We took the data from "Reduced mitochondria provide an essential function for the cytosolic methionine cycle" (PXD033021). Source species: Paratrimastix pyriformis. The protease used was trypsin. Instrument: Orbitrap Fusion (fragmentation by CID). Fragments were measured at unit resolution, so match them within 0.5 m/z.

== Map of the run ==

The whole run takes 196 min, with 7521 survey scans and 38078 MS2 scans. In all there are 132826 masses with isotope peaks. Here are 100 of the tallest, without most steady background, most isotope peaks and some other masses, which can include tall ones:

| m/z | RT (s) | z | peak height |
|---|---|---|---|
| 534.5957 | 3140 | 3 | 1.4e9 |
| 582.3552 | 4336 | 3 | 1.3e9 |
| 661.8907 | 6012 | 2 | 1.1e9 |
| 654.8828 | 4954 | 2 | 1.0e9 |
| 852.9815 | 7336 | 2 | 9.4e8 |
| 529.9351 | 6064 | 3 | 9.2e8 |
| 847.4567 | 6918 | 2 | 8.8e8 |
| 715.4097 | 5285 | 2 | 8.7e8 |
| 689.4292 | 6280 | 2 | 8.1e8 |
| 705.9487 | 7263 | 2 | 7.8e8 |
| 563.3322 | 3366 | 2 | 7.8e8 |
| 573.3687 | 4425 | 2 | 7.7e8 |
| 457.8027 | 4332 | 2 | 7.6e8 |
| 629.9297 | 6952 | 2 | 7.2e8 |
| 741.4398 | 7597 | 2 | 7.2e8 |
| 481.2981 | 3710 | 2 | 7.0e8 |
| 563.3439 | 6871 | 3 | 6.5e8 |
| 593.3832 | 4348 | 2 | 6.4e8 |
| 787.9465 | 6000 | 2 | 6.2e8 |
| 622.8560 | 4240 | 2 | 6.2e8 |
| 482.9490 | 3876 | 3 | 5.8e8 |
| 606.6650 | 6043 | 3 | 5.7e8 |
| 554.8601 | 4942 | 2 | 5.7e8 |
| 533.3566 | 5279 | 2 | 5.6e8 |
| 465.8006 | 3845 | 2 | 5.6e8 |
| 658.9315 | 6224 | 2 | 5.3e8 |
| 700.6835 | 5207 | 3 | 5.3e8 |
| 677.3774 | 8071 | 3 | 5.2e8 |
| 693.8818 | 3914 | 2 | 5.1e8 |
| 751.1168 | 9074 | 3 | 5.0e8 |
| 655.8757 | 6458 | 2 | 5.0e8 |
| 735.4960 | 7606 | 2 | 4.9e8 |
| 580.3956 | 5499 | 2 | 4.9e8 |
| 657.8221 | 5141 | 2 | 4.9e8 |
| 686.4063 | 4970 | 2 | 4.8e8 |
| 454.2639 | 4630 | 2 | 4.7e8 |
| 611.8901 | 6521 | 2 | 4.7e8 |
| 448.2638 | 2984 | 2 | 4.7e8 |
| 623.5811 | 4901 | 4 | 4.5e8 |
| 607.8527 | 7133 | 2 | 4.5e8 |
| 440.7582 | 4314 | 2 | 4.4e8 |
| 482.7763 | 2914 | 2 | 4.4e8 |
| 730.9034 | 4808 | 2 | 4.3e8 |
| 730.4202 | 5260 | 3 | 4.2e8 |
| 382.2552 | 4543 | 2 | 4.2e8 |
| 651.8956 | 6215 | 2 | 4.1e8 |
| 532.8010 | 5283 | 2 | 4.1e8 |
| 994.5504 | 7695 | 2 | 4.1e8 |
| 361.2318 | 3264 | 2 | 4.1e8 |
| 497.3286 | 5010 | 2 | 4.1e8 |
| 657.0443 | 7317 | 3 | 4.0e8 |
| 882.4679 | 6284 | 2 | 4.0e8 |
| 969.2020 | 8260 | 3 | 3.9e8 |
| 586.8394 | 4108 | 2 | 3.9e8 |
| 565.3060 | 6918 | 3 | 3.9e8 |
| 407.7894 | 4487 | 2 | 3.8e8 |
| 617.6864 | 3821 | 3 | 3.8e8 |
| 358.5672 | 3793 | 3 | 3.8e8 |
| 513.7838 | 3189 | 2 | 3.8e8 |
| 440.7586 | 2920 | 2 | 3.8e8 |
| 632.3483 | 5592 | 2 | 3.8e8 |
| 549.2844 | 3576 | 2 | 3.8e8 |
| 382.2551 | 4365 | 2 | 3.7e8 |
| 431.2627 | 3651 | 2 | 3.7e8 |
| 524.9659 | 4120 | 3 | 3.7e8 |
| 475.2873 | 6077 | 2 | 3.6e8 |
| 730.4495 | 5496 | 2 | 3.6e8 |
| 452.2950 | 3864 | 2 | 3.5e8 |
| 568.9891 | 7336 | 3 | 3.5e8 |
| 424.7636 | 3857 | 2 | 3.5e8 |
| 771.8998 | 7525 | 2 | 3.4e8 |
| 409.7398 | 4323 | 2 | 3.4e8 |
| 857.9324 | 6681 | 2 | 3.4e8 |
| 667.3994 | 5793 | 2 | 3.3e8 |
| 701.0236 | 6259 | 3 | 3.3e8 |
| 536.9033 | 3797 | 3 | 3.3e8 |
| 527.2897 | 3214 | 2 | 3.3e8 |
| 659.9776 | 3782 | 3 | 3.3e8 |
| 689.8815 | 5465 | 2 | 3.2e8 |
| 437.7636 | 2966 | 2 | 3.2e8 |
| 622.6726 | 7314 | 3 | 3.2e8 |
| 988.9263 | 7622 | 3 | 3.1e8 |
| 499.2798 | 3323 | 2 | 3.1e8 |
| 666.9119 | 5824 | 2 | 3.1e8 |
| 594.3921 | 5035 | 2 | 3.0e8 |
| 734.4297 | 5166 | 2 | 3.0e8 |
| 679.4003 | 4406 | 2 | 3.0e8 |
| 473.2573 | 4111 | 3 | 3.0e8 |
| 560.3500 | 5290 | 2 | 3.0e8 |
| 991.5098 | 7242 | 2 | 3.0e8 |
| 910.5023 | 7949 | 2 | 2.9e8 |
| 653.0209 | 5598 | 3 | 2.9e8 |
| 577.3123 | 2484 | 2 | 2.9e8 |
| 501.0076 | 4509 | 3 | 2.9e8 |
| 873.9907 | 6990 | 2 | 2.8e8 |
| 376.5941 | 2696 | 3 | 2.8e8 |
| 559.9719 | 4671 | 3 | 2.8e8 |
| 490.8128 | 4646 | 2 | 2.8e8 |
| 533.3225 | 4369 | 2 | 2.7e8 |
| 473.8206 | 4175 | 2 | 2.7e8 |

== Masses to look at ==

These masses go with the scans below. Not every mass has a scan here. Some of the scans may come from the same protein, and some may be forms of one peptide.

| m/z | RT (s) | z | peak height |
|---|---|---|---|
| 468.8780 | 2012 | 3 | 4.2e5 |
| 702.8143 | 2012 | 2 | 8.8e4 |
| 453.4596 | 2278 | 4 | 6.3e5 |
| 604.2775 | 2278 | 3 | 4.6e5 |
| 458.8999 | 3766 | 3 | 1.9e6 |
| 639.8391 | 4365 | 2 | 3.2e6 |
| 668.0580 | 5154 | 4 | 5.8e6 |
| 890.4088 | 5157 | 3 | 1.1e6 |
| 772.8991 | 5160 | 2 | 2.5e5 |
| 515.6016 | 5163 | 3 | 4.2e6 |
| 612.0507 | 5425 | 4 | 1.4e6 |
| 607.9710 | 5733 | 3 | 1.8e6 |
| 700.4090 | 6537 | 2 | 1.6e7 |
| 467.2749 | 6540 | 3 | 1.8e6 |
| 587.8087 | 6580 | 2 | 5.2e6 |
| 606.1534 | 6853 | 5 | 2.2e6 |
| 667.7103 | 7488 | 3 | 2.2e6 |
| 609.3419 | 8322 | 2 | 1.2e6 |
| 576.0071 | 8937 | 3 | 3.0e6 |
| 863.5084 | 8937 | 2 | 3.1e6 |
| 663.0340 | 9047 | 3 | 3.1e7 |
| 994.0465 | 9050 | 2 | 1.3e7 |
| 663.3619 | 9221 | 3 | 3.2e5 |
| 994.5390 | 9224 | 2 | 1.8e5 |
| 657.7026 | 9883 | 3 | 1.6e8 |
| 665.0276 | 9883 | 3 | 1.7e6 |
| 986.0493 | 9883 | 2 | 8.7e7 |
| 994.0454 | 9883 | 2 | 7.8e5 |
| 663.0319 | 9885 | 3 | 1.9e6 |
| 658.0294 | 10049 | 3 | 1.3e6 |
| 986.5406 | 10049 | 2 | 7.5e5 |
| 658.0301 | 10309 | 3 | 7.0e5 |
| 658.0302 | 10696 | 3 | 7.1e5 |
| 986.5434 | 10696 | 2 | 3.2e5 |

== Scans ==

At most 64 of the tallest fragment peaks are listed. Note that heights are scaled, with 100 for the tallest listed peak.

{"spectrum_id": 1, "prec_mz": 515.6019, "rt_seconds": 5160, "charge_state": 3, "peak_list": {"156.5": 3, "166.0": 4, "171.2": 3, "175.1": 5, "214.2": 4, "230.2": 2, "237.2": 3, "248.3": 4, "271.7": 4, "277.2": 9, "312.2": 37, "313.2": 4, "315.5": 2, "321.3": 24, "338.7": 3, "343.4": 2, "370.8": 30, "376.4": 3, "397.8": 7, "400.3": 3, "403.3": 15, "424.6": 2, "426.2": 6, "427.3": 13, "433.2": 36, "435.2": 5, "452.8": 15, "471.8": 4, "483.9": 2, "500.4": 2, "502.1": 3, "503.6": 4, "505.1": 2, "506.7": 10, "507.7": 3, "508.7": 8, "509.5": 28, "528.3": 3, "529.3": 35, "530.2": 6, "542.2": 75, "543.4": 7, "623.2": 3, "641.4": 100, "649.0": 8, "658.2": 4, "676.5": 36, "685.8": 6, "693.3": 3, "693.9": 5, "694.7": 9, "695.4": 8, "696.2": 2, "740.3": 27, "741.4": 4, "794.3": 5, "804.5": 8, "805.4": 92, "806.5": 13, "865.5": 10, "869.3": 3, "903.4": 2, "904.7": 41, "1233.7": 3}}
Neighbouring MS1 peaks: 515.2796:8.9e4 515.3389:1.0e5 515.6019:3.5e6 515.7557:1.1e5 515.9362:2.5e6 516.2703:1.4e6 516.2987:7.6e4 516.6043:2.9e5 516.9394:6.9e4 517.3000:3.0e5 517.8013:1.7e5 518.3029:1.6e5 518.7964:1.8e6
Peptide candidates:
#1 [TMT6plex]-IGEFEVVDDHR: high
Annotated peaks:
y1 +R	175.1
y2 +H	312.2
y3 +D	427.3
y4 +D	542.2
y4(2+)	271.7
y5 +V	641.4
y5(2+)	321.3
y6 +V	740.3
y6(2+)	370.8
y7(2+) +E	435.2
y8(2+) +F	508.7
b1 +[TMT6plex]-I	343.4
b2 +G	400.3
b3 +E	529.3
b4 +F	676.5
b5 +E	805.4
b5(2+)	403.3
b6 +V	904.7
b6(2+)	452.8
b9 +VDD	1233.7
b3 iso1	530.2
y4 iso1	543.4
y6 iso1	741.4
b5 iso1	806.5

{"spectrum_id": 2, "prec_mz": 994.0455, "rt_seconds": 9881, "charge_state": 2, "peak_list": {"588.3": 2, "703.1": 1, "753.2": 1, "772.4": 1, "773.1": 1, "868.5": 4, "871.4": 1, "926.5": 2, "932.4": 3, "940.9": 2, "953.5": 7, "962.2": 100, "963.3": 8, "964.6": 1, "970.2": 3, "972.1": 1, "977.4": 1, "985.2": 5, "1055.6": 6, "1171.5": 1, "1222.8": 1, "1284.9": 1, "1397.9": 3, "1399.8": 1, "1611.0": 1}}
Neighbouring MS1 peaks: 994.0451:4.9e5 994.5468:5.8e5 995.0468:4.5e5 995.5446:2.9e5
Peptide candidates:
#1 [TMT6plex]-M[Oxidation]NVLNDALVAIVNAER: fairly high
Annotated peaks:
y5	588.3
y7 +AI	772.4
y10 +ALV	1055.6
y13 +LND	1397.9
b6	932.4
b11	1399.8
precursor-18(2+)	985.2

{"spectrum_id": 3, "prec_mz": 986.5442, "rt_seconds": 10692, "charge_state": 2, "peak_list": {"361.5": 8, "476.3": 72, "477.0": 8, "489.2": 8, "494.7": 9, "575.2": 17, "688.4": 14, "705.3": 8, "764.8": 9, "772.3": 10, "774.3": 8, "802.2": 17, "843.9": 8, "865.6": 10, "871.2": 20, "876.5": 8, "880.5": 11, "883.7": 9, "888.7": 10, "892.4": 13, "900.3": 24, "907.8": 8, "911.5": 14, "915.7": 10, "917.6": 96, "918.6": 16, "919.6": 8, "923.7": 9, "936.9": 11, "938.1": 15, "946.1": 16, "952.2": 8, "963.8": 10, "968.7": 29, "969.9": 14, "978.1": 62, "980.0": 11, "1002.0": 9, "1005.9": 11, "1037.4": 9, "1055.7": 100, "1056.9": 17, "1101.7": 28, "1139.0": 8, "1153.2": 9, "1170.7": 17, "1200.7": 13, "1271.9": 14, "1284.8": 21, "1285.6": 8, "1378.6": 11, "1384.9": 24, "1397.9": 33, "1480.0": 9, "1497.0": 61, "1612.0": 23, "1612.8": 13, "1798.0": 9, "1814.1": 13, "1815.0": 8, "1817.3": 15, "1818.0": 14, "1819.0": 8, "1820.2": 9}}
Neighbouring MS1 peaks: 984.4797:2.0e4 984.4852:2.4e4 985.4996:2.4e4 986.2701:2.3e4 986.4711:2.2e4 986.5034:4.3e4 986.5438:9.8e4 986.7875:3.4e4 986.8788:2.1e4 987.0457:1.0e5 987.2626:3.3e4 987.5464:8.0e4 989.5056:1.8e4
Relative to scan 2, the neutral mass is about 15.00 Da lighter. The peaks in common include scan 2's y10 and y13. Shifted by that mass: that scan's b6 to 917.6, b11 to 1384.9.
Peptide candidates:
#1 [TMT6plex]-MN[Deamidated]VLNDALVAIVNAER: high
Annotated peaks:
y4	489.2
y10	1055.7
y11 +D	1170.7
y12 +N	1284.8
y13 +L	1397.9
y14 +V	1497.0
y15 +N[Deamidated]	1612.0
b2 +[TMT6plex]-MN[Deamidated]	476.3
b4 +VL	688.4
b6 +ND	917.6
b8 +AL	1101.7
b9 +V	1200.7
b10 +A	1271.9
b11 +I	1384.9
b15	1798.0
b6 iso1	918.6
y12 iso1	1285.6

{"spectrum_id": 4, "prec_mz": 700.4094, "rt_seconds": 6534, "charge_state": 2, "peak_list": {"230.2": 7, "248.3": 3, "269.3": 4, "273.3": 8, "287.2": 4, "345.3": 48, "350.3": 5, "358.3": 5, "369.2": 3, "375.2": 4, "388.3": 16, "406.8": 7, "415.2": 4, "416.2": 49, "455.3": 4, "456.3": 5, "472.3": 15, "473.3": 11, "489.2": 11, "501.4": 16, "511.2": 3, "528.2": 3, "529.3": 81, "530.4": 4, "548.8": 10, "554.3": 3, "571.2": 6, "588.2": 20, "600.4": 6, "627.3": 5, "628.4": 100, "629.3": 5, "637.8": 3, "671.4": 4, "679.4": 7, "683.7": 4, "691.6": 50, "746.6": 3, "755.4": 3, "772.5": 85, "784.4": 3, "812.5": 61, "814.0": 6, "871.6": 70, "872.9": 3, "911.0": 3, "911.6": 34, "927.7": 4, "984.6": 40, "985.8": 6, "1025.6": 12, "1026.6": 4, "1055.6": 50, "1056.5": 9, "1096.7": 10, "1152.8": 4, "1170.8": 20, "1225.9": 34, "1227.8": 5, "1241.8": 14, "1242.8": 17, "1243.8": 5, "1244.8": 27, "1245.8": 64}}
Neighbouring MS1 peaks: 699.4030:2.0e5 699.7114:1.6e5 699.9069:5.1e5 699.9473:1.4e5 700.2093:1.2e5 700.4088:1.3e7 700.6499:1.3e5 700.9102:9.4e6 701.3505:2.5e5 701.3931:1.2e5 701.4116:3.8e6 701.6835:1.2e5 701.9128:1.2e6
Relative to scan 3, the neutral mass is about 572.27 Da lighter. Shared peaks include that scan's y4 and y10. Shifted by that mass: scan 3's b6 to 345.3 (b1 here), b8 to 529.3 (b3 here), b9 to 628.4 (b4 here), b11 to 812.5 (b6 here), b15 to 1225.9 (b10 here).
Peptide candidates:
#1 [TMT6plex]-DALVAIVNAER: high
Annotated peaks:
y3 +AER	375.2
y4 +N	489.2
y5 +V	588.2
y7 +AI	772.5
y8 +V	871.6
y9 +L	984.6
y10 +A	1055.6
b1 +[TMT6plex]-D	345.3
b2 +A	416.2
b3 +L	529.3
b4 +V	628.4
b6 +AI	812.5
b7 +V	911.6
b8 +N	1025.6
b9 +A	1096.7
b10 +E	1225.9
y2-17	287.2
y3-17	358.3
y4-17	472.3
y7-17	755.4
b3-18	511.2
a2	388.3
a3	501.4
a4	600.4
a5	671.4
precursor-18(2+)	691.6
b3 iso1	530.4
b4 iso1	629.3
b8 iso1	1026.6
y10 iso1	1056.5

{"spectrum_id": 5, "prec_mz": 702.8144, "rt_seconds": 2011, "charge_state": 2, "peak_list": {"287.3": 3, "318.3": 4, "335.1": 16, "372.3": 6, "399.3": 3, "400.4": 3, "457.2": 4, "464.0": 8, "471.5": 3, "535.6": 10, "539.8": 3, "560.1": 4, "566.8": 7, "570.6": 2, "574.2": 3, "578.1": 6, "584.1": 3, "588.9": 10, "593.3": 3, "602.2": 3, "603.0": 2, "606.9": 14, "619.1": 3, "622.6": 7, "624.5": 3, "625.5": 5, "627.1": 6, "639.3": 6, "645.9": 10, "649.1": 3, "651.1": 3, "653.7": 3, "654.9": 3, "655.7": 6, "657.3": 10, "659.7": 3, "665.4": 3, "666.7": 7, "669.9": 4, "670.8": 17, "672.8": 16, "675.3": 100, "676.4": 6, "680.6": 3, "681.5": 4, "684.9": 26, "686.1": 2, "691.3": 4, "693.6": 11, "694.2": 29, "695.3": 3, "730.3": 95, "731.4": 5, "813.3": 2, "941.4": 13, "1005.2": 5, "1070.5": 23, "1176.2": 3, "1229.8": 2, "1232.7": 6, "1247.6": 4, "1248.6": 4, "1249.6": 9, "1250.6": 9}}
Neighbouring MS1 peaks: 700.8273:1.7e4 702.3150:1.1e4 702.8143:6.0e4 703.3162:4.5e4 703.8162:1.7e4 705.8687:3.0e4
Peptide candidates:
#1 [TMT6plex]-GIC[Carbamidomethyl]DHEEC[Carbamidomethyl]R: high
Annotated peaks:
y2 +C[Carbamidomethyl]R	335.1
y4 +EE	593.3
y5 +H	730.3
b1 +[TMT6plex]-G	287.3
b2 +I	400.4
b4 +C[Carbamidomethyl]D	675.3
b6 +HE	941.4
b7 +E	1070.5
b4-18	657.3
b8-18(2+)	606.9
a2	372.3
precursor-18(2+)	693.6
b4 iso1	676.4
y5 iso1	731.4

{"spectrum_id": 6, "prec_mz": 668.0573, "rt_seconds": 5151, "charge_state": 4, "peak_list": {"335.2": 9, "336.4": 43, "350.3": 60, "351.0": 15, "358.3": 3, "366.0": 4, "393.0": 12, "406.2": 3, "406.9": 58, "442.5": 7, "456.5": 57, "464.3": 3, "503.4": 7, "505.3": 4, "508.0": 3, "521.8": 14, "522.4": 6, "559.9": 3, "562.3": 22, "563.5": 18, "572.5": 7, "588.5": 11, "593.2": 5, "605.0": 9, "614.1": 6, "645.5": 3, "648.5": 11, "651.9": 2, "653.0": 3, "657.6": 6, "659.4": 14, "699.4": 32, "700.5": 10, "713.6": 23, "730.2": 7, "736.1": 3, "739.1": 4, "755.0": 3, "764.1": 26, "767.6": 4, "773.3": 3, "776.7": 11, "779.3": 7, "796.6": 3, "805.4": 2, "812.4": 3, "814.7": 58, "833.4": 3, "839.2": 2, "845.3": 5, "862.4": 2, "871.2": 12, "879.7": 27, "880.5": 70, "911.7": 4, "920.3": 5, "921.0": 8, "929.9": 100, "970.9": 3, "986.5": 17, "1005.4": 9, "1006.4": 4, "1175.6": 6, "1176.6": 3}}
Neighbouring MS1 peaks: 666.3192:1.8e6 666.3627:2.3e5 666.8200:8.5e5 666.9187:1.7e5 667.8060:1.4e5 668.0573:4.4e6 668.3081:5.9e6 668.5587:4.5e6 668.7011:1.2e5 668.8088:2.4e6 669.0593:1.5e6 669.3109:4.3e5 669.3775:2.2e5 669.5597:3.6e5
Against scan 5, the neutral mass is about 1264.59 Da heavier. The peaks in common include that scan's y2, y4 and y5.
Peptide candidates:
#1 [TMT6plex]-QFGHIVMTTSYGIC[Carbamidomethyl]DHEEC[Carbamidomethyl]R: high
Annotated peaks:
y2 +C[Carbamidomethyl]R	335.2
y3 +E	464.3
y4 +E	593.2
y5 +H	730.2
y6 +D	845.3
y7 +C[Carbamidomethyl]	1005.4
y9 +GI	1175.6
y9(2+)	588.5
y11(2+) +SY	713.6
y12(2+) +T	764.1
y13(2+) +T	814.7
y14(2+) +M	879.7
y15(2+) +V	929.9
b1 +[TMT6plex]-Q	358.3
b2 +F	505.3
b3 +G	562.3
b4 +H	699.4
b4(2+)	350.3
b5 +I	812.4
b5(2+)	406.9
b6 +V	911.7
b6(2+)	456.5
b7(2+) +M	521.8
b12(2+)	776.7
b4 iso1	700.5
y7 iso1	1006.4
y9 iso1	1176.6

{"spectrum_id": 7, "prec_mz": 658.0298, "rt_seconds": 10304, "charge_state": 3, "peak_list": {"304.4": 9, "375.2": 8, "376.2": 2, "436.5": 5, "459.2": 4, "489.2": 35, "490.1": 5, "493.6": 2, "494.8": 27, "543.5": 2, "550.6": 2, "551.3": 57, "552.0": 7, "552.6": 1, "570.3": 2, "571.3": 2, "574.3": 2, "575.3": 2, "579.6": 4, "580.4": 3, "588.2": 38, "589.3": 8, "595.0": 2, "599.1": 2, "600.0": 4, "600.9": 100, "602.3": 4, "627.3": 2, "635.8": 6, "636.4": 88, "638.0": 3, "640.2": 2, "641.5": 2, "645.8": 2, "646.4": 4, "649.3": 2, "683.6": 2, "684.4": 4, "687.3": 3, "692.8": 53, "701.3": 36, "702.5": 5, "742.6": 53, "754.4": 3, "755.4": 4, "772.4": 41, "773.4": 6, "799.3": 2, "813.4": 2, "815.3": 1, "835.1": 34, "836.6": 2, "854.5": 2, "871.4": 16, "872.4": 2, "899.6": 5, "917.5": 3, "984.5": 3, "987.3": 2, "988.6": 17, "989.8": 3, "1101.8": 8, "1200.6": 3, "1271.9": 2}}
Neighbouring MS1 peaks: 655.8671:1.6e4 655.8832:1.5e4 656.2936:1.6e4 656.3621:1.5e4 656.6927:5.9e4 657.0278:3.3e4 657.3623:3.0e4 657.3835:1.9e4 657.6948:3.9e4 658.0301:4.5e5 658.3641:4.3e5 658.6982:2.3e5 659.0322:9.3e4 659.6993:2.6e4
The same neutral mass as scan 3, at another charge, but 6 min earlier. A modification may sit on another residue here, which would move the fragments between the two sites. Recurring here: scan 3's b6, b8, b9, b10 and y4.
Peptide candidates:
#1 [TMT6plex]-MNVLN[Deamidated]DALVAIVNAER: medium
#2 [TMT6plex]-MN[Deamidated]VLNDALVAIVNAER: very low
Annotated peaks for the first candidate:
y2 +ER	304.4
y3 +A	375.2
y4 +N	489.2
y5 +V	588.2
y6 +I	701.3
y7 +A	772.4
y8 +V	871.4
y8(2+)	436.5
y9 +L	984.5
b4	687.3
b6 +N[Deamidated]D	917.5
b7 +A	988.6
b7(2+)	494.8
b8 +L	1101.8
b8(2+)	551.3
b9 +V	1200.6
b9(2+)	600.9
b10 +A	1271.9
b10(2+)	636.4
b11(2+) +I	692.8
b12(2+) +V	742.6
b14(2+) +NA	835.1
y5-18	570.3
y7-18	754.4
y7-17	755.4
y3 iso1	376.2
y4 iso1	490.1
y5 iso1	589.3
y6 iso1	702.5
y7 iso1	773.4
y8 iso1	872.4

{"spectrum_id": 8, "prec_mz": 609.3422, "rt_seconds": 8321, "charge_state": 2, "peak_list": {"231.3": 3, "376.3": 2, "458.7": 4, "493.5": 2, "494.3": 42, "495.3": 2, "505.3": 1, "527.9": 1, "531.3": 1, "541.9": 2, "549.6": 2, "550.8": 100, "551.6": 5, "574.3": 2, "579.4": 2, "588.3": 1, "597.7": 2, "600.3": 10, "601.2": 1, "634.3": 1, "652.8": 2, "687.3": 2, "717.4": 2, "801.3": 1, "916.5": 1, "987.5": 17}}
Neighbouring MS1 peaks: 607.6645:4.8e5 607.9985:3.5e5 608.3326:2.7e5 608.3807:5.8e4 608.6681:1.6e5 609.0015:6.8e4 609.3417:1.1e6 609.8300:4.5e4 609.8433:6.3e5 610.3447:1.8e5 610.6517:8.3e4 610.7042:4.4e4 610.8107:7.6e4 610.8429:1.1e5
Peptide candidates:
#1 [TMT6plex]-MNVLNDALV: fairly high
Annotated peaks:
y2 +LV	231.3
b4	687.3
b6 +ND	916.5
b7 +A	987.5
precursor-18(2+)	600.3

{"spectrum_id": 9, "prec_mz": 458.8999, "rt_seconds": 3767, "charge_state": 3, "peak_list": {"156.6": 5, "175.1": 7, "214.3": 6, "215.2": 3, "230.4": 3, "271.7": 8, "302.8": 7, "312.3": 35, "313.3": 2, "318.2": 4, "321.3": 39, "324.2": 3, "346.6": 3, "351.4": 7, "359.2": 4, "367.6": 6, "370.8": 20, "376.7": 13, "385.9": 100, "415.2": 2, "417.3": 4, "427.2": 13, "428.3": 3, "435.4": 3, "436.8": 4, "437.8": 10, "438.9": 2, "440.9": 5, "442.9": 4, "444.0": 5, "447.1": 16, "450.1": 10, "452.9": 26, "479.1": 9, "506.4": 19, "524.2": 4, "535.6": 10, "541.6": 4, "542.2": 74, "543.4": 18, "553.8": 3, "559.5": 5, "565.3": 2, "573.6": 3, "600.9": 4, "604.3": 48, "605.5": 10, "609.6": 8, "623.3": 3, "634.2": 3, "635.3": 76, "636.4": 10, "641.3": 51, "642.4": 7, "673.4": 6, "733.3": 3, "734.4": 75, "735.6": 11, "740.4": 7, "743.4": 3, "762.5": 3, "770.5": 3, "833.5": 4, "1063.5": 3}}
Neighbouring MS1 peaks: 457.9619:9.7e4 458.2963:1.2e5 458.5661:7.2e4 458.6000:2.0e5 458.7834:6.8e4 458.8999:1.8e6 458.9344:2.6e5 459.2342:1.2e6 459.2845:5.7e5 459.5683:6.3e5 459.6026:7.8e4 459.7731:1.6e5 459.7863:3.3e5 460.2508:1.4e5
Compared with scan 1, the neutral mass is about 170.11 Da lighter. Shared peaks include that scan's y3, y4, y4(2+), y5, y5(2+), y6, y6(2+) and y7(2+). Moved by the same mass: that scan's b3 to 359.2 (b1 here), b4 to 506.4 (b2 here), b5 to 635.3 (b3 here), b6 to 734.4 (b4 here), b9 to 1063.5 (b7 here).
Peptide candidates:
#1 [TMT6plex]-EFEVVDDHR: high
Annotated peaks:
y1 +R	175.1
y2 +H	312.3
y2(2+)	156.6
y3 +D	427.2
y4 +D	542.2
y4(2+)	271.7
y5 +V	641.3
y5(2+)	321.3
y6 +V	740.4
y6(2+)	370.8
y7(2+) +E	435.4
b1 +[TMT6plex]-E	359.2
b2 +F	506.4
b3 +E	635.3
b4 +V	734.4
b5 +V	833.5
b5(2+)	417.3
b7 +DD	1063.5
b8(2+) +H	600.9
y5-18	623.3
precursor-18(3+)	452.9
y3 iso1	428.3
y4 iso1	543.4
b3 iso1	636.4
y5 iso1	642.4
b4 iso1	735.6

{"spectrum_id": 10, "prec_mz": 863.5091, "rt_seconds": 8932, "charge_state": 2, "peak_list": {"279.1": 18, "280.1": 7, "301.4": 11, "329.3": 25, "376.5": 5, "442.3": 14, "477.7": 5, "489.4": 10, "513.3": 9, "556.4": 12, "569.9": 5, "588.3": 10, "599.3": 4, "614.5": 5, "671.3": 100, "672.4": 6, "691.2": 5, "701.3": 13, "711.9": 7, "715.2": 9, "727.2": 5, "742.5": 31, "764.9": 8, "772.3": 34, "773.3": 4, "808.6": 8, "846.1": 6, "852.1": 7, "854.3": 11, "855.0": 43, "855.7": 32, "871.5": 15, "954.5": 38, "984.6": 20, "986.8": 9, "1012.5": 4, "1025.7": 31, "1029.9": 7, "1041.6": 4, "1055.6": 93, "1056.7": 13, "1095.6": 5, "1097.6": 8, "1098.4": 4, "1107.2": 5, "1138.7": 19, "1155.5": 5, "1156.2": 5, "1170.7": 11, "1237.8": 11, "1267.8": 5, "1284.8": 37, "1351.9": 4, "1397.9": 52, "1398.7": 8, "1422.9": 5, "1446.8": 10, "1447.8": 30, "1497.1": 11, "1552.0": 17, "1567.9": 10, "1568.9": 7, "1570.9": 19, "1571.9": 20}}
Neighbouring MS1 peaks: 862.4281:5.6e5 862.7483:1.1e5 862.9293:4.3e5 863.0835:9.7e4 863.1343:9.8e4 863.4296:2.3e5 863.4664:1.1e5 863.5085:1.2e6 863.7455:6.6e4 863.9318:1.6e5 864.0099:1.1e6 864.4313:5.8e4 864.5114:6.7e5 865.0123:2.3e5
Compared with scan 4, the neutral mass is about 326.20 Da heavier. Shared peaks include scan 4's y4, y5, y7, y8, y9 and y10. Shifted by that mass: scan 4's b1 to 671.3 (b4 here), b2 to 742.5 (b5 here), b4 to 954.5 (b7 here), b6 to 1138.7 (b9 here), b7 to 1237.8 (b10 here).
Peptide candidates:
#1 [TMT6plex]-VLNDALVAIVNAER: high
Annotated peaks:
y4	489.4
y5 +V	588.3
y6 +I	701.3
y7 +A	772.3
y8 +V	871.5
y9 +L	984.6
y10 +A	1055.6
y11 +D	1170.7
y12 +N	1284.8
y13 +L	1397.9
b1 +[TMT6plex]-V	329.3
b2 +L	442.3
b3 +N	556.4
b4 +D	671.3
b5 +A	742.5
b7 +LV	954.5
b8 +A	1025.7
b9 +I	1138.7
b10 +V	1237.8
b11 +N	1351.9
b12 +A	1422.9
b13 +E	1552.0
y12-17	1267.8
a1	301.4
precursor-18(2+)	855.0
b4 iso1	672.4
y7 iso1	773.3
y10 iso1	1056.7
y13 iso1	1398.7

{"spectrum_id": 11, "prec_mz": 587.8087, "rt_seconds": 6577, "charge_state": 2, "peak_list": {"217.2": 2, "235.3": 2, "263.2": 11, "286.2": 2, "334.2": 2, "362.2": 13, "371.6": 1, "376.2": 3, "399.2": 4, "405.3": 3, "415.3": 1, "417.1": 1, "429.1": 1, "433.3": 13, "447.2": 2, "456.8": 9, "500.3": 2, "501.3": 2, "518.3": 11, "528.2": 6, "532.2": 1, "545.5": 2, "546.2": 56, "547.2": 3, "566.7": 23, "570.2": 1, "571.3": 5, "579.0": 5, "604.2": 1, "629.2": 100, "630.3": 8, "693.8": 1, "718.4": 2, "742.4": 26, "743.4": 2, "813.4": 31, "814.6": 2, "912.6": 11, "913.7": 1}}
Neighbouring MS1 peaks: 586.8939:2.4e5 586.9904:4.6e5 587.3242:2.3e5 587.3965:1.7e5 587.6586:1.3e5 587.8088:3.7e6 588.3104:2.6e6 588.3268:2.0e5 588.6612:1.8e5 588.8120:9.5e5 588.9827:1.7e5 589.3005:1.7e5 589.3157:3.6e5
Peptide candidates:
#1 FDVALPDIER: high
Annotated peaks:
y5	629.2
y6 +L	742.4
y7 +A	813.4
y8 +V	912.6
y8(2+)	456.8
b2 +FD	263.2
b3 +V	362.2
b4 +A	433.3
b5 +L	546.2
y2-18	286.2
y3-18	399.2
b5-18	528.2
a2	235.3
a3	334.2
a4	405.3
a5	518.3
precursor-18(2+)	579.0
b5 iso1	547.2
y5 iso1	630.3
y6 iso1	743.4
y7 iso1	814.6
y8 iso1	913.7

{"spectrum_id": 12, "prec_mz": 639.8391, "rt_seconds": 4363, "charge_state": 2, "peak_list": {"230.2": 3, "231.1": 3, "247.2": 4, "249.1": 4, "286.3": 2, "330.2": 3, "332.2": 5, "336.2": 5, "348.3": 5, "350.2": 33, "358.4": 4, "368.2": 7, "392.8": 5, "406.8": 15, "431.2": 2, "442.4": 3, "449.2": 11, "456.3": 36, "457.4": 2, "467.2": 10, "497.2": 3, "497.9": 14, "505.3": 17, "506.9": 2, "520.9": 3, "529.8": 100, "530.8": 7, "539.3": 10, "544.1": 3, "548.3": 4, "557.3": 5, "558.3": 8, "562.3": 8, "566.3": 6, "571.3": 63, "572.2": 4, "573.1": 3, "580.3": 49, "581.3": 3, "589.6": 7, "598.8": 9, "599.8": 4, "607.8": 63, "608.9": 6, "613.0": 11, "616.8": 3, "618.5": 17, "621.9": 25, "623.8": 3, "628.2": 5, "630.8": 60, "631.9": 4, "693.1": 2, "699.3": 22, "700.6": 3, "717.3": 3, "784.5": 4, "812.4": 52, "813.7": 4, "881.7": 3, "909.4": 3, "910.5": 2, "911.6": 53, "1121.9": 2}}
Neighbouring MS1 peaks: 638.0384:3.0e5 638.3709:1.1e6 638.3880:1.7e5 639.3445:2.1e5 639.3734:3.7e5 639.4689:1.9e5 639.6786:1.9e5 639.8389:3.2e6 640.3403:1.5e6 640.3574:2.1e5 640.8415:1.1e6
Against scan 6, the neutral mass is about 1390.54 Da lighter. The peaks in common include that scan's b2, b3, b4, b5, b5(2+), b6 and b6(2+).
Peptide candidates:
#1 [TMT6plex]-QFGHIVM[Oxidation]TT: high
Annotated peaks:
y3 +M[Oxidation]TT	368.2
y4 +V	467.2
y5 +I	580.3
y6 +H	717.3
b2 +[TMT6plex]-QF	505.3
b3 +G	562.3
b4 +H	699.3
b5 +I	812.4
b5(2+)	406.8
b6 +V	911.6
b6(2+)	456.3
b7(2+) +M[Oxidation]	529.8
y4-18	449.2
a1	330.2
a5	784.5
precursor-18(2+)	630.8
y5 iso1	581.3

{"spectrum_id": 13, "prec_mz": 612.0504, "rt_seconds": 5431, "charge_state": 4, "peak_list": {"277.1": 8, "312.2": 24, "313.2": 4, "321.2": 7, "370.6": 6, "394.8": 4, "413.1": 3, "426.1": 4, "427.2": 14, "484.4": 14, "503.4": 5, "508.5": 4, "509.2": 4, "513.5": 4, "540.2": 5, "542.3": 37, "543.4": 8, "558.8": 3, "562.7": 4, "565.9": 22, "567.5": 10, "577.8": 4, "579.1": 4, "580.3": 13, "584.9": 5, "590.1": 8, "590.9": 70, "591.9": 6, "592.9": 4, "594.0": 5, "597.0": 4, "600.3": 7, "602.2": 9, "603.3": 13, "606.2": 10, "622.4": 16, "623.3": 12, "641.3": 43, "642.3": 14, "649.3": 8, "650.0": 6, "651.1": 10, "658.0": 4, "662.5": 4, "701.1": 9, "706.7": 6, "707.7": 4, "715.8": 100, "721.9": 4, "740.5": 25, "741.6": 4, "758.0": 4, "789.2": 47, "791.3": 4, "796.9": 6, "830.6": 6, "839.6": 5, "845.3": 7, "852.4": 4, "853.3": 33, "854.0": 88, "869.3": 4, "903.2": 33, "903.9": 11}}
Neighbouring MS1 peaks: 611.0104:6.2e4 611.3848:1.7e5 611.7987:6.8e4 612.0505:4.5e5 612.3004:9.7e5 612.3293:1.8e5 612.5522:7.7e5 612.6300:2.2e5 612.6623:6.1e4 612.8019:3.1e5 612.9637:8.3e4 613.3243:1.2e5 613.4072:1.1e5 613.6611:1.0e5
Against scan 1, this peptide measures about 900.39 Da heavier. The peaks in common include scan 1's y2, y3, y4, y5 and y6. Shifted by that mass, divided by the ion's charge: scan 1's b6(2+) to 903.2 (b13(2+) here).
Peptide candidates:
#1 [TMT6plex]-VMQQHNYIGEFEVVDDHR: high
Annotated peaks:
y2 +HR	312.2
y3 +D	427.2
y4 +D	542.3
y5 +V	641.3
y6 +V	740.5
y7 +E	869.3
y10(2+) +GEF	602.2
y13(2+) +NYI	796.9
b6(2+)	484.4
b7(2+) +Y	565.9
b8(2+) +I	622.4
b9(2+) +G	651.1
b10(2+) +E	715.8
b11(2+) +F	789.2
b13(2+) +EV	903.2
y7-17	852.4
b12(2+) or b5	853.3
y4 iso1	543.4
y5 iso1	642.3
y6 iso1	741.6

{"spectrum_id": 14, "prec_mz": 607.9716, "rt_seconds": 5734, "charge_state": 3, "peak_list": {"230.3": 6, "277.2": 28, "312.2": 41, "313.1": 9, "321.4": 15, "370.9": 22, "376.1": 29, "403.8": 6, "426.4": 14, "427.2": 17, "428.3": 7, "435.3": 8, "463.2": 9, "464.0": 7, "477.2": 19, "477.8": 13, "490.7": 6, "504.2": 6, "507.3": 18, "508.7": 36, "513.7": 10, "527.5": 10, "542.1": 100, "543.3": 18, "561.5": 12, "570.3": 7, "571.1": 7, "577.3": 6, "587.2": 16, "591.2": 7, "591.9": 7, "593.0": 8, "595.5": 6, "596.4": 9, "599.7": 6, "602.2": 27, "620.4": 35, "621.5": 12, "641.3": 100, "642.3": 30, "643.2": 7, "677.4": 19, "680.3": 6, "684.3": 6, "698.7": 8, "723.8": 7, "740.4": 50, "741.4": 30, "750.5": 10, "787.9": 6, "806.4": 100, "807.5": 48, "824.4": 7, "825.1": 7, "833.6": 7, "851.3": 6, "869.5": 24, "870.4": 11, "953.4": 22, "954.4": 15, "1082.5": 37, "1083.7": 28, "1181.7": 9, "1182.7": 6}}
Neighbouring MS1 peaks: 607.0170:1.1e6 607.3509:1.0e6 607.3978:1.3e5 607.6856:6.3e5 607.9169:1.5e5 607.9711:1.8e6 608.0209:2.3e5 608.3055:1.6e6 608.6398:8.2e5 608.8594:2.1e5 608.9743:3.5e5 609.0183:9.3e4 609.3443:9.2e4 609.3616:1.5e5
Compared with scan 1, the neutral mass is about 277.11 Da heavier. Shared peaks include scan 1's y2, y3, y5, y5(2+), y6, y6(2+), y7(2+) and y8(2+). Shifted by that mass: scan 1's b1 to 620.4 (b3 here), b2 to 677.4 (b4 here), b3 to 806.4 (b5 here), b4 to 953.4 (b6 here), b5 to 1082.5 (b7 here).
Peptide candidates:
#1 [TMT6plex]-NYIGEFEVVDDHR: high
Annotated peaks:
y2 +HR	312.2
y3 +D	427.2
y5 +VD	641.3
y5(2+)	321.4
y6 +V	740.4
y6(2+)	370.9
y7 +E	869.5
y7(2+)	435.3
y8(2+) +F	508.7
b2 +[TMT6plex]-NY	507.3
b3 +I	620.4
b4 +G	677.4
b5 +E	806.4
b5(2+)	403.8
b6 +F	953.4
b6(2+)	477.2
b7 +E	1082.5
b8 +V	1181.7
b10(2+) +VD	698.7
b12(2+) +DH	824.4
y7-18(2+)	426.4
y4 or b7(2+)	542.1
b3 iso1	621.5
y5 iso1	642.3
y6 iso1	741.4
b5 iso1	807.5
y7 iso1	870.4
b6 iso1	954.4
b7 iso1	1083.7
b8 iso1	1182.7

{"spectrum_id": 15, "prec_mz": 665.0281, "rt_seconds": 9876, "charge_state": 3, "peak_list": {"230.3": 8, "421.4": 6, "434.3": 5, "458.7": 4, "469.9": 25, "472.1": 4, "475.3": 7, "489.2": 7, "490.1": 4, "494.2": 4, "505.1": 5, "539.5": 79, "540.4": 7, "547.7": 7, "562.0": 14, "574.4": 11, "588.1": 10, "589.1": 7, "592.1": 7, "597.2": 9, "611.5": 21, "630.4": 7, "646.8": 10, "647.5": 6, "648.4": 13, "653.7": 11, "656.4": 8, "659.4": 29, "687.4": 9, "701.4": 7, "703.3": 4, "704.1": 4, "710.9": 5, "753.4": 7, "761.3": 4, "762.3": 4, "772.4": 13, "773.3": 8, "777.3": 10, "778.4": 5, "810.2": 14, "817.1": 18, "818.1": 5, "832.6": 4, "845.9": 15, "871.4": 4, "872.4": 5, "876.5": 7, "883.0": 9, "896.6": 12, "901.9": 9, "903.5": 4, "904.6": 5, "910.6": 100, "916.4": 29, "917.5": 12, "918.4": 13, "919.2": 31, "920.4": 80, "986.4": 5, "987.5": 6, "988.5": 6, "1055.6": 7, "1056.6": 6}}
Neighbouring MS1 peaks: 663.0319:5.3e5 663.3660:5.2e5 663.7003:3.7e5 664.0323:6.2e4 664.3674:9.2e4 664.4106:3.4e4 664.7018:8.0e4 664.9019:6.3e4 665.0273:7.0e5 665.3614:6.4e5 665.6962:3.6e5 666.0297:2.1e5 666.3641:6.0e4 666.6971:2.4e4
Peptide candidates: no confident match

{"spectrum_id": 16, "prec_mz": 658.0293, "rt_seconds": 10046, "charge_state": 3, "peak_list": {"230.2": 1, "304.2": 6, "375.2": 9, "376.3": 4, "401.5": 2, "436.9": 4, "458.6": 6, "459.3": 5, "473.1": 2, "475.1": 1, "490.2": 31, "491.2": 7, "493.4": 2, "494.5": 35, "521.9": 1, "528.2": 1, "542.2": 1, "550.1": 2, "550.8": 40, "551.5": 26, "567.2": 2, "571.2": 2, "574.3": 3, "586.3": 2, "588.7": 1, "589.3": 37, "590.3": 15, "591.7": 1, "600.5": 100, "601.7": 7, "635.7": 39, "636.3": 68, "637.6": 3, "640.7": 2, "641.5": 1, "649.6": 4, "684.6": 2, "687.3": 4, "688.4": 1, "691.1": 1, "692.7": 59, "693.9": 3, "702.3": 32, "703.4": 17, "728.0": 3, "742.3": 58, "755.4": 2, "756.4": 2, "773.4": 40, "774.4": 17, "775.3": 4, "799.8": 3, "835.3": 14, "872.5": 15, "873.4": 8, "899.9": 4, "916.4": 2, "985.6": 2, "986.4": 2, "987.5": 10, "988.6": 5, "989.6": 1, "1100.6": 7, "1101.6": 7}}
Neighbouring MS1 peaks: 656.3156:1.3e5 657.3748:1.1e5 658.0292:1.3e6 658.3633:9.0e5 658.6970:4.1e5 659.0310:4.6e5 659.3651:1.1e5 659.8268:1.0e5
Compared with scan 8, this peptide measures about 754.40 Da heavier. The peaks in common include that scan's b4, b6 and b7. Shifted by that mass: that scan's y2 to 985.6 (y9 here).
Peptide candidates:
#1 [TMT6plex]-MNVLNDALVAIVN[Deamidated]AER: high
Annotated peaks:
y2 +ER	304.2
y3 +A	375.2
y4 +N[Deamidated]	490.2
y5 +V	589.3
y6 +I	702.3
y7 +A	773.4
y8 +V	872.5
y8(2+)	436.9
y9 +L	985.6
y9(2+)	493.4
b3 +[TMT6plex]-MNV	574.3
b4 +L	687.3
b6 +ND	916.4
b7 +A	987.5
b7(2+)	494.5
b8 +L	1100.6
b8(2+)	550.8
b9(2+) +V	600.5
b10(2+) +A	636.3
b11(2+) +I	692.7
b12(2+) +V	742.3
b14(2+) +N[Deamidated]A	835.3
y7-18	755.4
y7-17	756.4
y4 iso1	491.2
y5 iso1	590.3
b4 iso1	688.4
y6 iso1	703.4
y7 iso1	774.4
y8 iso1	873.4
b7 iso1	988.6

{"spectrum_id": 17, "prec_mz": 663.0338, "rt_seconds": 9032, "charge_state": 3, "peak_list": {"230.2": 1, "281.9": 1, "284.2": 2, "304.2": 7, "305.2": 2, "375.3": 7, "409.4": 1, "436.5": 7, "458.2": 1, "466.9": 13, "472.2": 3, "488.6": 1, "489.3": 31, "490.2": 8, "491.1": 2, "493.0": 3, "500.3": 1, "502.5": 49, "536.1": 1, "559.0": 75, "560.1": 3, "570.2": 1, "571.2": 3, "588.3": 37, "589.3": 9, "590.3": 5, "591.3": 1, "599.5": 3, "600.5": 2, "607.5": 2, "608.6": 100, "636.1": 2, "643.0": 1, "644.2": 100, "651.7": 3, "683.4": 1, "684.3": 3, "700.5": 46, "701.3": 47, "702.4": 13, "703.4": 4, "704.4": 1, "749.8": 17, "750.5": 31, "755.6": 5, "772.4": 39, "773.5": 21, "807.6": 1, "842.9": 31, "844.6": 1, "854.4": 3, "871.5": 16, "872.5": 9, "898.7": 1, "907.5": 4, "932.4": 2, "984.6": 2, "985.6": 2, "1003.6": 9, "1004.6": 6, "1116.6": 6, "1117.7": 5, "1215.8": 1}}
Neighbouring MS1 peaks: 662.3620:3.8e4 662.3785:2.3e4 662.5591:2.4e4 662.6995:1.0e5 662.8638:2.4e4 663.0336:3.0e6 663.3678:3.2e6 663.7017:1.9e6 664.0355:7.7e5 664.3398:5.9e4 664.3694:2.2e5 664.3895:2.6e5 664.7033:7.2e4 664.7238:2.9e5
Same neutral mass as scan 2, at another charge, but 14 min earlier. Shared peaks include scan 2's b6, y5 and y7.
Peptide candidates:
#1 [TMT6plex]-M[Oxidation]NVLNDALVAIVNAER: high
Annotated peaks:
y2 +ER	304.2
y3 +A	375.3
y4 +N	489.3
y5 +V	588.3
y6 +I	701.3
y7 +A	772.4
y8 +V	871.5
y8(2+)	436.5
y9 +L	984.6
y9(2+)	493.0
b4	703.4
b6 +ND	932.4
b6(2+)	466.9
b7 +A	1003.6
b7(2+)	502.5
b8 +L	1116.6
b8(2+)	559.0
b9(2+) +V	608.6
b10(2+) +A	644.2
b11(2+) +I	700.5
b12(2+) +V	749.8
b14(2+) +NA	842.9
y4-17	472.2
y5-17	571.2
y6-17	684.3
b9-18(2+)	599.5
y4 iso1	490.2
y5 iso1	589.3
y6 iso1	702.4
b4 iso1	704.4
y7 iso1	773.5
y8 iso1	872.5
b7 iso1	1004.6
b8 iso1	1117.7

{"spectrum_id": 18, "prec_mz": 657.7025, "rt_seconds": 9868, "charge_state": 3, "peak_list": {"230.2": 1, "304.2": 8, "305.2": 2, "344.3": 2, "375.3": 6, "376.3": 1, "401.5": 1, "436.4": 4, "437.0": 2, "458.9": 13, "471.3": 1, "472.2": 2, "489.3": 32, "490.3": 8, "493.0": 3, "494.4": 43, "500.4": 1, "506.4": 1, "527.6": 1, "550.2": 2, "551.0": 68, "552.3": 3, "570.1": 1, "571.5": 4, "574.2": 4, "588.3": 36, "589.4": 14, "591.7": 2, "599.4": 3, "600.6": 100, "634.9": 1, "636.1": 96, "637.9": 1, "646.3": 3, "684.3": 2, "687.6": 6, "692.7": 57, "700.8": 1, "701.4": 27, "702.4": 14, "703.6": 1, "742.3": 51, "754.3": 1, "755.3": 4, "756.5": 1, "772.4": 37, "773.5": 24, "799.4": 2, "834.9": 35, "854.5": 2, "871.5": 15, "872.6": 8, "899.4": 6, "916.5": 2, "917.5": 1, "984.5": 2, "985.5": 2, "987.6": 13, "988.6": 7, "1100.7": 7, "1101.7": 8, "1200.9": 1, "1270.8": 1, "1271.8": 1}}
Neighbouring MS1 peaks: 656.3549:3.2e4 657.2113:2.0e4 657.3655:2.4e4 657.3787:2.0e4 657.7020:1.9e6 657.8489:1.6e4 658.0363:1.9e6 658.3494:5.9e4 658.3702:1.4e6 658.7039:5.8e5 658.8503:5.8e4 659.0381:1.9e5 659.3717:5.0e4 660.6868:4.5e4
Against scan 16, this peptide measures about 0.98 Da lighter. The peaks in common include that scan's b9(2+), b10(2+), b11(2+), b12(2+), b14(2+), y2, y3 and y9(2+).
Peptide candidates:
#1 [TMT6plex]-MNVLNDALVAIVNAER: high
Annotated peaks:
y2 +ER	304.2
y3 +A	375.3
y4 +N	489.3
y5 +V	588.3
y6 +I	701.4
y7 +A	772.4
y8 +V	871.5
y8(2+)	436.4
y9 +L	984.5
y9(2+)	493.0
b3 +[TMT6plex]-MNV	574.2
b4 +L	687.6
b6 +ND	916.5
b6(2+)	458.9
b7 +A	987.6
b7(2+)	494.4
b8 +L	1100.7
b8(2+)	551.0
b9(2+) +V	600.6
b10(2+) +A	636.1
b11(2+) +I	692.7
b12(2+) +V	742.3
b14(2+) +NA	834.9
y4-17	472.2
y7-17	755.3
b6-17	899.4
y3 iso1	376.3
y4 iso1	490.3
y5 iso1	589.4
y6 iso1	702.4
y7-17 iso1	756.5
y8 iso1	872.6
b6 iso1	917.5
b7 iso1	988.6

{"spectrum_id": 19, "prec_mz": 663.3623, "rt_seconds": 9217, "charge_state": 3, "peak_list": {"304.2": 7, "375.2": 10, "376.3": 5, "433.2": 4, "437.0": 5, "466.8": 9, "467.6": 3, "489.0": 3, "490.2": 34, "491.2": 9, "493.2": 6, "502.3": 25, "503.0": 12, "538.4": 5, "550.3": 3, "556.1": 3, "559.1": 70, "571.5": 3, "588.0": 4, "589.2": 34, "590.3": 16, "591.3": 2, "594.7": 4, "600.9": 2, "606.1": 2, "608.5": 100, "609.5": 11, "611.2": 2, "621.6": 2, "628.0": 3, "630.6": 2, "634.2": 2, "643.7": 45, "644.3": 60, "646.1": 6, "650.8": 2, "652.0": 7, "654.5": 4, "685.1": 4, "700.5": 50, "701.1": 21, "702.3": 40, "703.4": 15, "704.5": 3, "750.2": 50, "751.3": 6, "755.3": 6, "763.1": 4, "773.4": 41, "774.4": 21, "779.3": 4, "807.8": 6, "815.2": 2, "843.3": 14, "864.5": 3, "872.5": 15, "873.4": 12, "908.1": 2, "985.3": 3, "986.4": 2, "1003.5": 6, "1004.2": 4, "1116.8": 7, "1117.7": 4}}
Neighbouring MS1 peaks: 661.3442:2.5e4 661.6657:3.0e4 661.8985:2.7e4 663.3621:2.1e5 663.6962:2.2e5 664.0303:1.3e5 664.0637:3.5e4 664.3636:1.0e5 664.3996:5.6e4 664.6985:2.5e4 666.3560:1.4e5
Against scan 17, the neutral mass is about 0.99 Da heavier. Recurring here: that scan's b9(2+), b10(2+), b11(2+), b12(2+), b14(2+), y2, y3 and y8(2+).
Peptide candidates:
#1 [TMT6plex]-M[Oxidation]NVLNDALVAIVN[Deamidated]AER: high
Annotated peaks:
y2 +ER	304.2
y3 +A	375.2
y4 +N[Deamidated]	490.2
y5 +V	589.2
y6 +I	702.3
y7 +A	773.4
y8 +V	872.5
y8(2+)	437.0
b6(2+)	466.8
b7 +A	1003.5
b7(2+)	502.3
b8(2+) +L	559.1
b9(2+) +V	608.5
b10(2+) +A	644.3
b11(2+) +I	700.5
b12(2+) +V	750.2
b14(2+) +N[Deamidated]A	843.3
y7 iso1	774.4

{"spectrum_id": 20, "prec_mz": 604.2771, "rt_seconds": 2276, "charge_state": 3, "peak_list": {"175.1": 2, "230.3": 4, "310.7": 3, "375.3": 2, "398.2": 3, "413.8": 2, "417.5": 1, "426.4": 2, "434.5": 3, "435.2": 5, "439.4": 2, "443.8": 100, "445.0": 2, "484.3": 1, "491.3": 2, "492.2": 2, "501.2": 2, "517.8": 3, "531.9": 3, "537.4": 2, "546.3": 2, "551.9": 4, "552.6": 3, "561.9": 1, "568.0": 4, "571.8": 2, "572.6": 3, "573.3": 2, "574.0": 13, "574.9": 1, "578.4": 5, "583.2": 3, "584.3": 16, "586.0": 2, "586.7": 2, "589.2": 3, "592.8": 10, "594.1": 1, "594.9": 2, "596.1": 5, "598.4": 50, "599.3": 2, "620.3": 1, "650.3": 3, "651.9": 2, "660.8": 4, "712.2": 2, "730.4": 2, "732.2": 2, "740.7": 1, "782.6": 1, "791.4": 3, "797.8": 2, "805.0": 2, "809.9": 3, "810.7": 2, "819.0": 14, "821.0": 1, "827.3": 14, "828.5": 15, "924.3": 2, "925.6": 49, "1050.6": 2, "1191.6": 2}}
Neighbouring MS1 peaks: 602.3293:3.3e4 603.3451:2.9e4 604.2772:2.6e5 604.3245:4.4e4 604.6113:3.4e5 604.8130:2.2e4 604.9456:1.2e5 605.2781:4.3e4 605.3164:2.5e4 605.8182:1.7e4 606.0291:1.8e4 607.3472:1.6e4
Peptide candidates:
#1 [TMT6plex]-SYGIC[Carbamidomethyl]DHEEC[Carbamidomethyl]RR: high
Annotated peaks:
y3 +C[Carbamidomethyl]RR	491.3
y4(2+) +E	310.7
y6(2+) +HE	443.8
y7(2+) +D	501.2
b3 +[TMT6plex]-SYG	537.4
b4 +I	650.3
b6 +C[Carbamidomethyl]D	925.6
b7(2+) +H	531.9
b8 +E	1191.6
b9(2+) +E	660.8
b11(2+) +C[Carbamidomethyl]R	819.0
b11-18(2+)	809.9
precursor-18(3+)	598.4

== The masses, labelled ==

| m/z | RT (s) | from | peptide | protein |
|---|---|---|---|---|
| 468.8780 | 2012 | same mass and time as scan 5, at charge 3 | [TMT6plex]-GIC[Carbamidomethyl]DHEEC[Carbamidomethyl]R | 40S ribosomal protein S15a (A0ABQ8UJZ8) |
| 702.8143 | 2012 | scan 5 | [TMT6plex]-GIC[Carbamidomethyl]DHEEC[Carbamidomethyl]R | 40S ribosomal protein S15a (A0ABQ8UJZ8) |
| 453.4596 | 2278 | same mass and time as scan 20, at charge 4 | [TMT6plex]-SYGIC[Carbamidomethyl]DHEEC[Carbamidomethyl]RR | 40S ribosomal protein S15a (A0ABQ8UJZ8) |
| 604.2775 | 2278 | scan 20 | [TMT6plex]-SYGIC[Carbamidomethyl]DHEEC[Carbamidomethyl]RR | 40S ribosomal protein S15a (A0ABQ8UJZ8) |
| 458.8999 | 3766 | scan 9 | [TMT6plex]-EFEVVDDHR | 40S ribosomal protein S15a (A0ABQ8UJZ8) |
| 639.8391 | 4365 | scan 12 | [TMT6plex]-QFGHIVM[Oxidation]TT | 40S ribosomal protein S15a (A0ABQ8UJZ8) |
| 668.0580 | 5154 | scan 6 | [TMT6plex]-QFGHIVMTTSYGIC[Carbamidomethyl]DHEEC[Carbamidomethyl]R | 40S ribosomal protein S15a (A0ABQ8UJZ8) |
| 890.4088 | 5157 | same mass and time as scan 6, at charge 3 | [TMT6plex]-QFGHIVMTTSYGIC[Carbamidomethyl]DHEEC[Carbamidomethyl]R | 40S ribosomal protein S15a (A0ABQ8UJZ8) |
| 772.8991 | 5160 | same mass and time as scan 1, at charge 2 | [TMT6plex]-IGEFEVVDDHR | 40S ribosomal protein S15a (A0ABQ8UJZ8) |
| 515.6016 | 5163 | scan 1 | [TMT6plex]-IGEFEVVDDHR | 40S ribosomal protein S15a (A0ABQ8UJZ8) |
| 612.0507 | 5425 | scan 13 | [TMT6plex]-VMQQHNYIGEFEVVDDHR | 40S ribosomal protein S15a (A0ABQ8UJZ8) |
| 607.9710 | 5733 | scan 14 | [TMT6plex]-NYIGEFEVVDDHR | 40S ribosomal protein S15a (A0ABQ8UJZ8) |
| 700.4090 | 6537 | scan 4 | [TMT6plex]-DALVAIVNAER | 40S ribosomal protein S15a (A0ABQ8UJZ8) |
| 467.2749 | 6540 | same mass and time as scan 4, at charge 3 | [TMT6plex]-DALVAIVNAER | 40S ribosomal protein S15a (A0ABQ8UJZ8) |
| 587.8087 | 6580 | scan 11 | FDVALPDIER | 40S ribosomal protein S15a (A0ABQ8UJZ8) |
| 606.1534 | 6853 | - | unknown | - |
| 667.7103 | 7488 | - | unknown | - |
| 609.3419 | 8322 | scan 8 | [TMT6plex]-MNVLNDALV | 40S ribosomal protein S15a (A0ABQ8UJZ8) |
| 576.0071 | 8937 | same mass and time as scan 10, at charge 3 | [TMT6plex]-VLNDALVAIVNAER | 40S ribosomal protein S15a (A0ABQ8UJZ8) |
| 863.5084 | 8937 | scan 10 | [TMT6plex]-VLNDALVAIVNAER | 40S ribosomal protein S15a (A0ABQ8UJZ8) |
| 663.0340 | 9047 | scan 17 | [TMT6plex]-M[Oxidation]NVLNDALVAIVNAER | 40S ribosomal protein S15a (A0ABQ8UJZ8) |
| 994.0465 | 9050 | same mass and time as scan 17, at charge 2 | [TMT6plex]-M[Oxidation]NVLNDALVAIVNAER | 40S ribosomal protein S15a (A0ABQ8UJZ8) |
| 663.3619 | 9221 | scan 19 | [TMT6plex]-M[Oxidation]NVLNDALVAIVN[Deamidated]AER | 40S ribosomal protein S15a (A0ABQ8UJZ8) |
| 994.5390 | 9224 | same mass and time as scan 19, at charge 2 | [TMT6plex]-M[Oxidation]NVLNDALVAIVN[Deamidated]AER | 40S ribosomal protein S15a (A0ABQ8UJZ8) |
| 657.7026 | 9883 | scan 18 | [TMT6plex]-MNVLNDALVAIVNAER | 40S ribosomal protein S15a (A0ABQ8UJZ8) |
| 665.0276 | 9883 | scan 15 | unknown | - |
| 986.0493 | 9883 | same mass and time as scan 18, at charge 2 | [TMT6plex]-MNVLNDALVAIVNAER | 40S ribosomal protein S15a (A0ABQ8UJZ8) |
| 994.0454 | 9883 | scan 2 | [TMT6plex]-M[Oxidation]NVLNDALVAIVNAER | 40S ribosomal protein S15a (A0ABQ8UJZ8) |
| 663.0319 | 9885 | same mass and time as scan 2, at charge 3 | [TMT6plex]-M[Oxidation]NVLNDALVAIVNAER | 40S ribosomal protein S15a (A0ABQ8UJZ8) |
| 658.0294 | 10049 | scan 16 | [TMT6plex]-MNVLNDALVAIVN[Deamidated]AER | 40S ribosomal protein S15a (A0ABQ8UJZ8) |
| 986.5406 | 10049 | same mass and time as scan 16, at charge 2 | [TMT6plex]-MNVLNDALVAIVN[Deamidated]AER | 40S ribosomal protein S15a (A0ABQ8UJZ8) |
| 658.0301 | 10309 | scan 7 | [TMT6plex]-MNVLN[Deamidated]DALVAIVNAER (site uncertain) | 40S ribosomal protein S15a (A0ABQ8UJZ8) |
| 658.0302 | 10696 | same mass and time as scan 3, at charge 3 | [TMT6plex]-MN[Deamidated]VLNDALVAIVNAER | 40S ribosomal protein S15a (A0ABQ8UJZ8) |
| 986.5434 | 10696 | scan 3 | [TMT6plex]-MN[Deamidated]VLNDALVAIVNAER | 40S ribosomal protein S15a (A0ABQ8UJZ8) |

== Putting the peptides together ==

- Scans 1, 2, 3, 4, 5, 6, 7, 8, 9, 10, 11, 12, 13, 14, 16, 17, 18, 19 and 20: 13 peptides of 40S ribosomal protein S15a (PAPYR_7489, A0ABQ8UJZ8). These scans cover residues 4-19, 40-57, 79-88 and 98-118 of its 130 residues.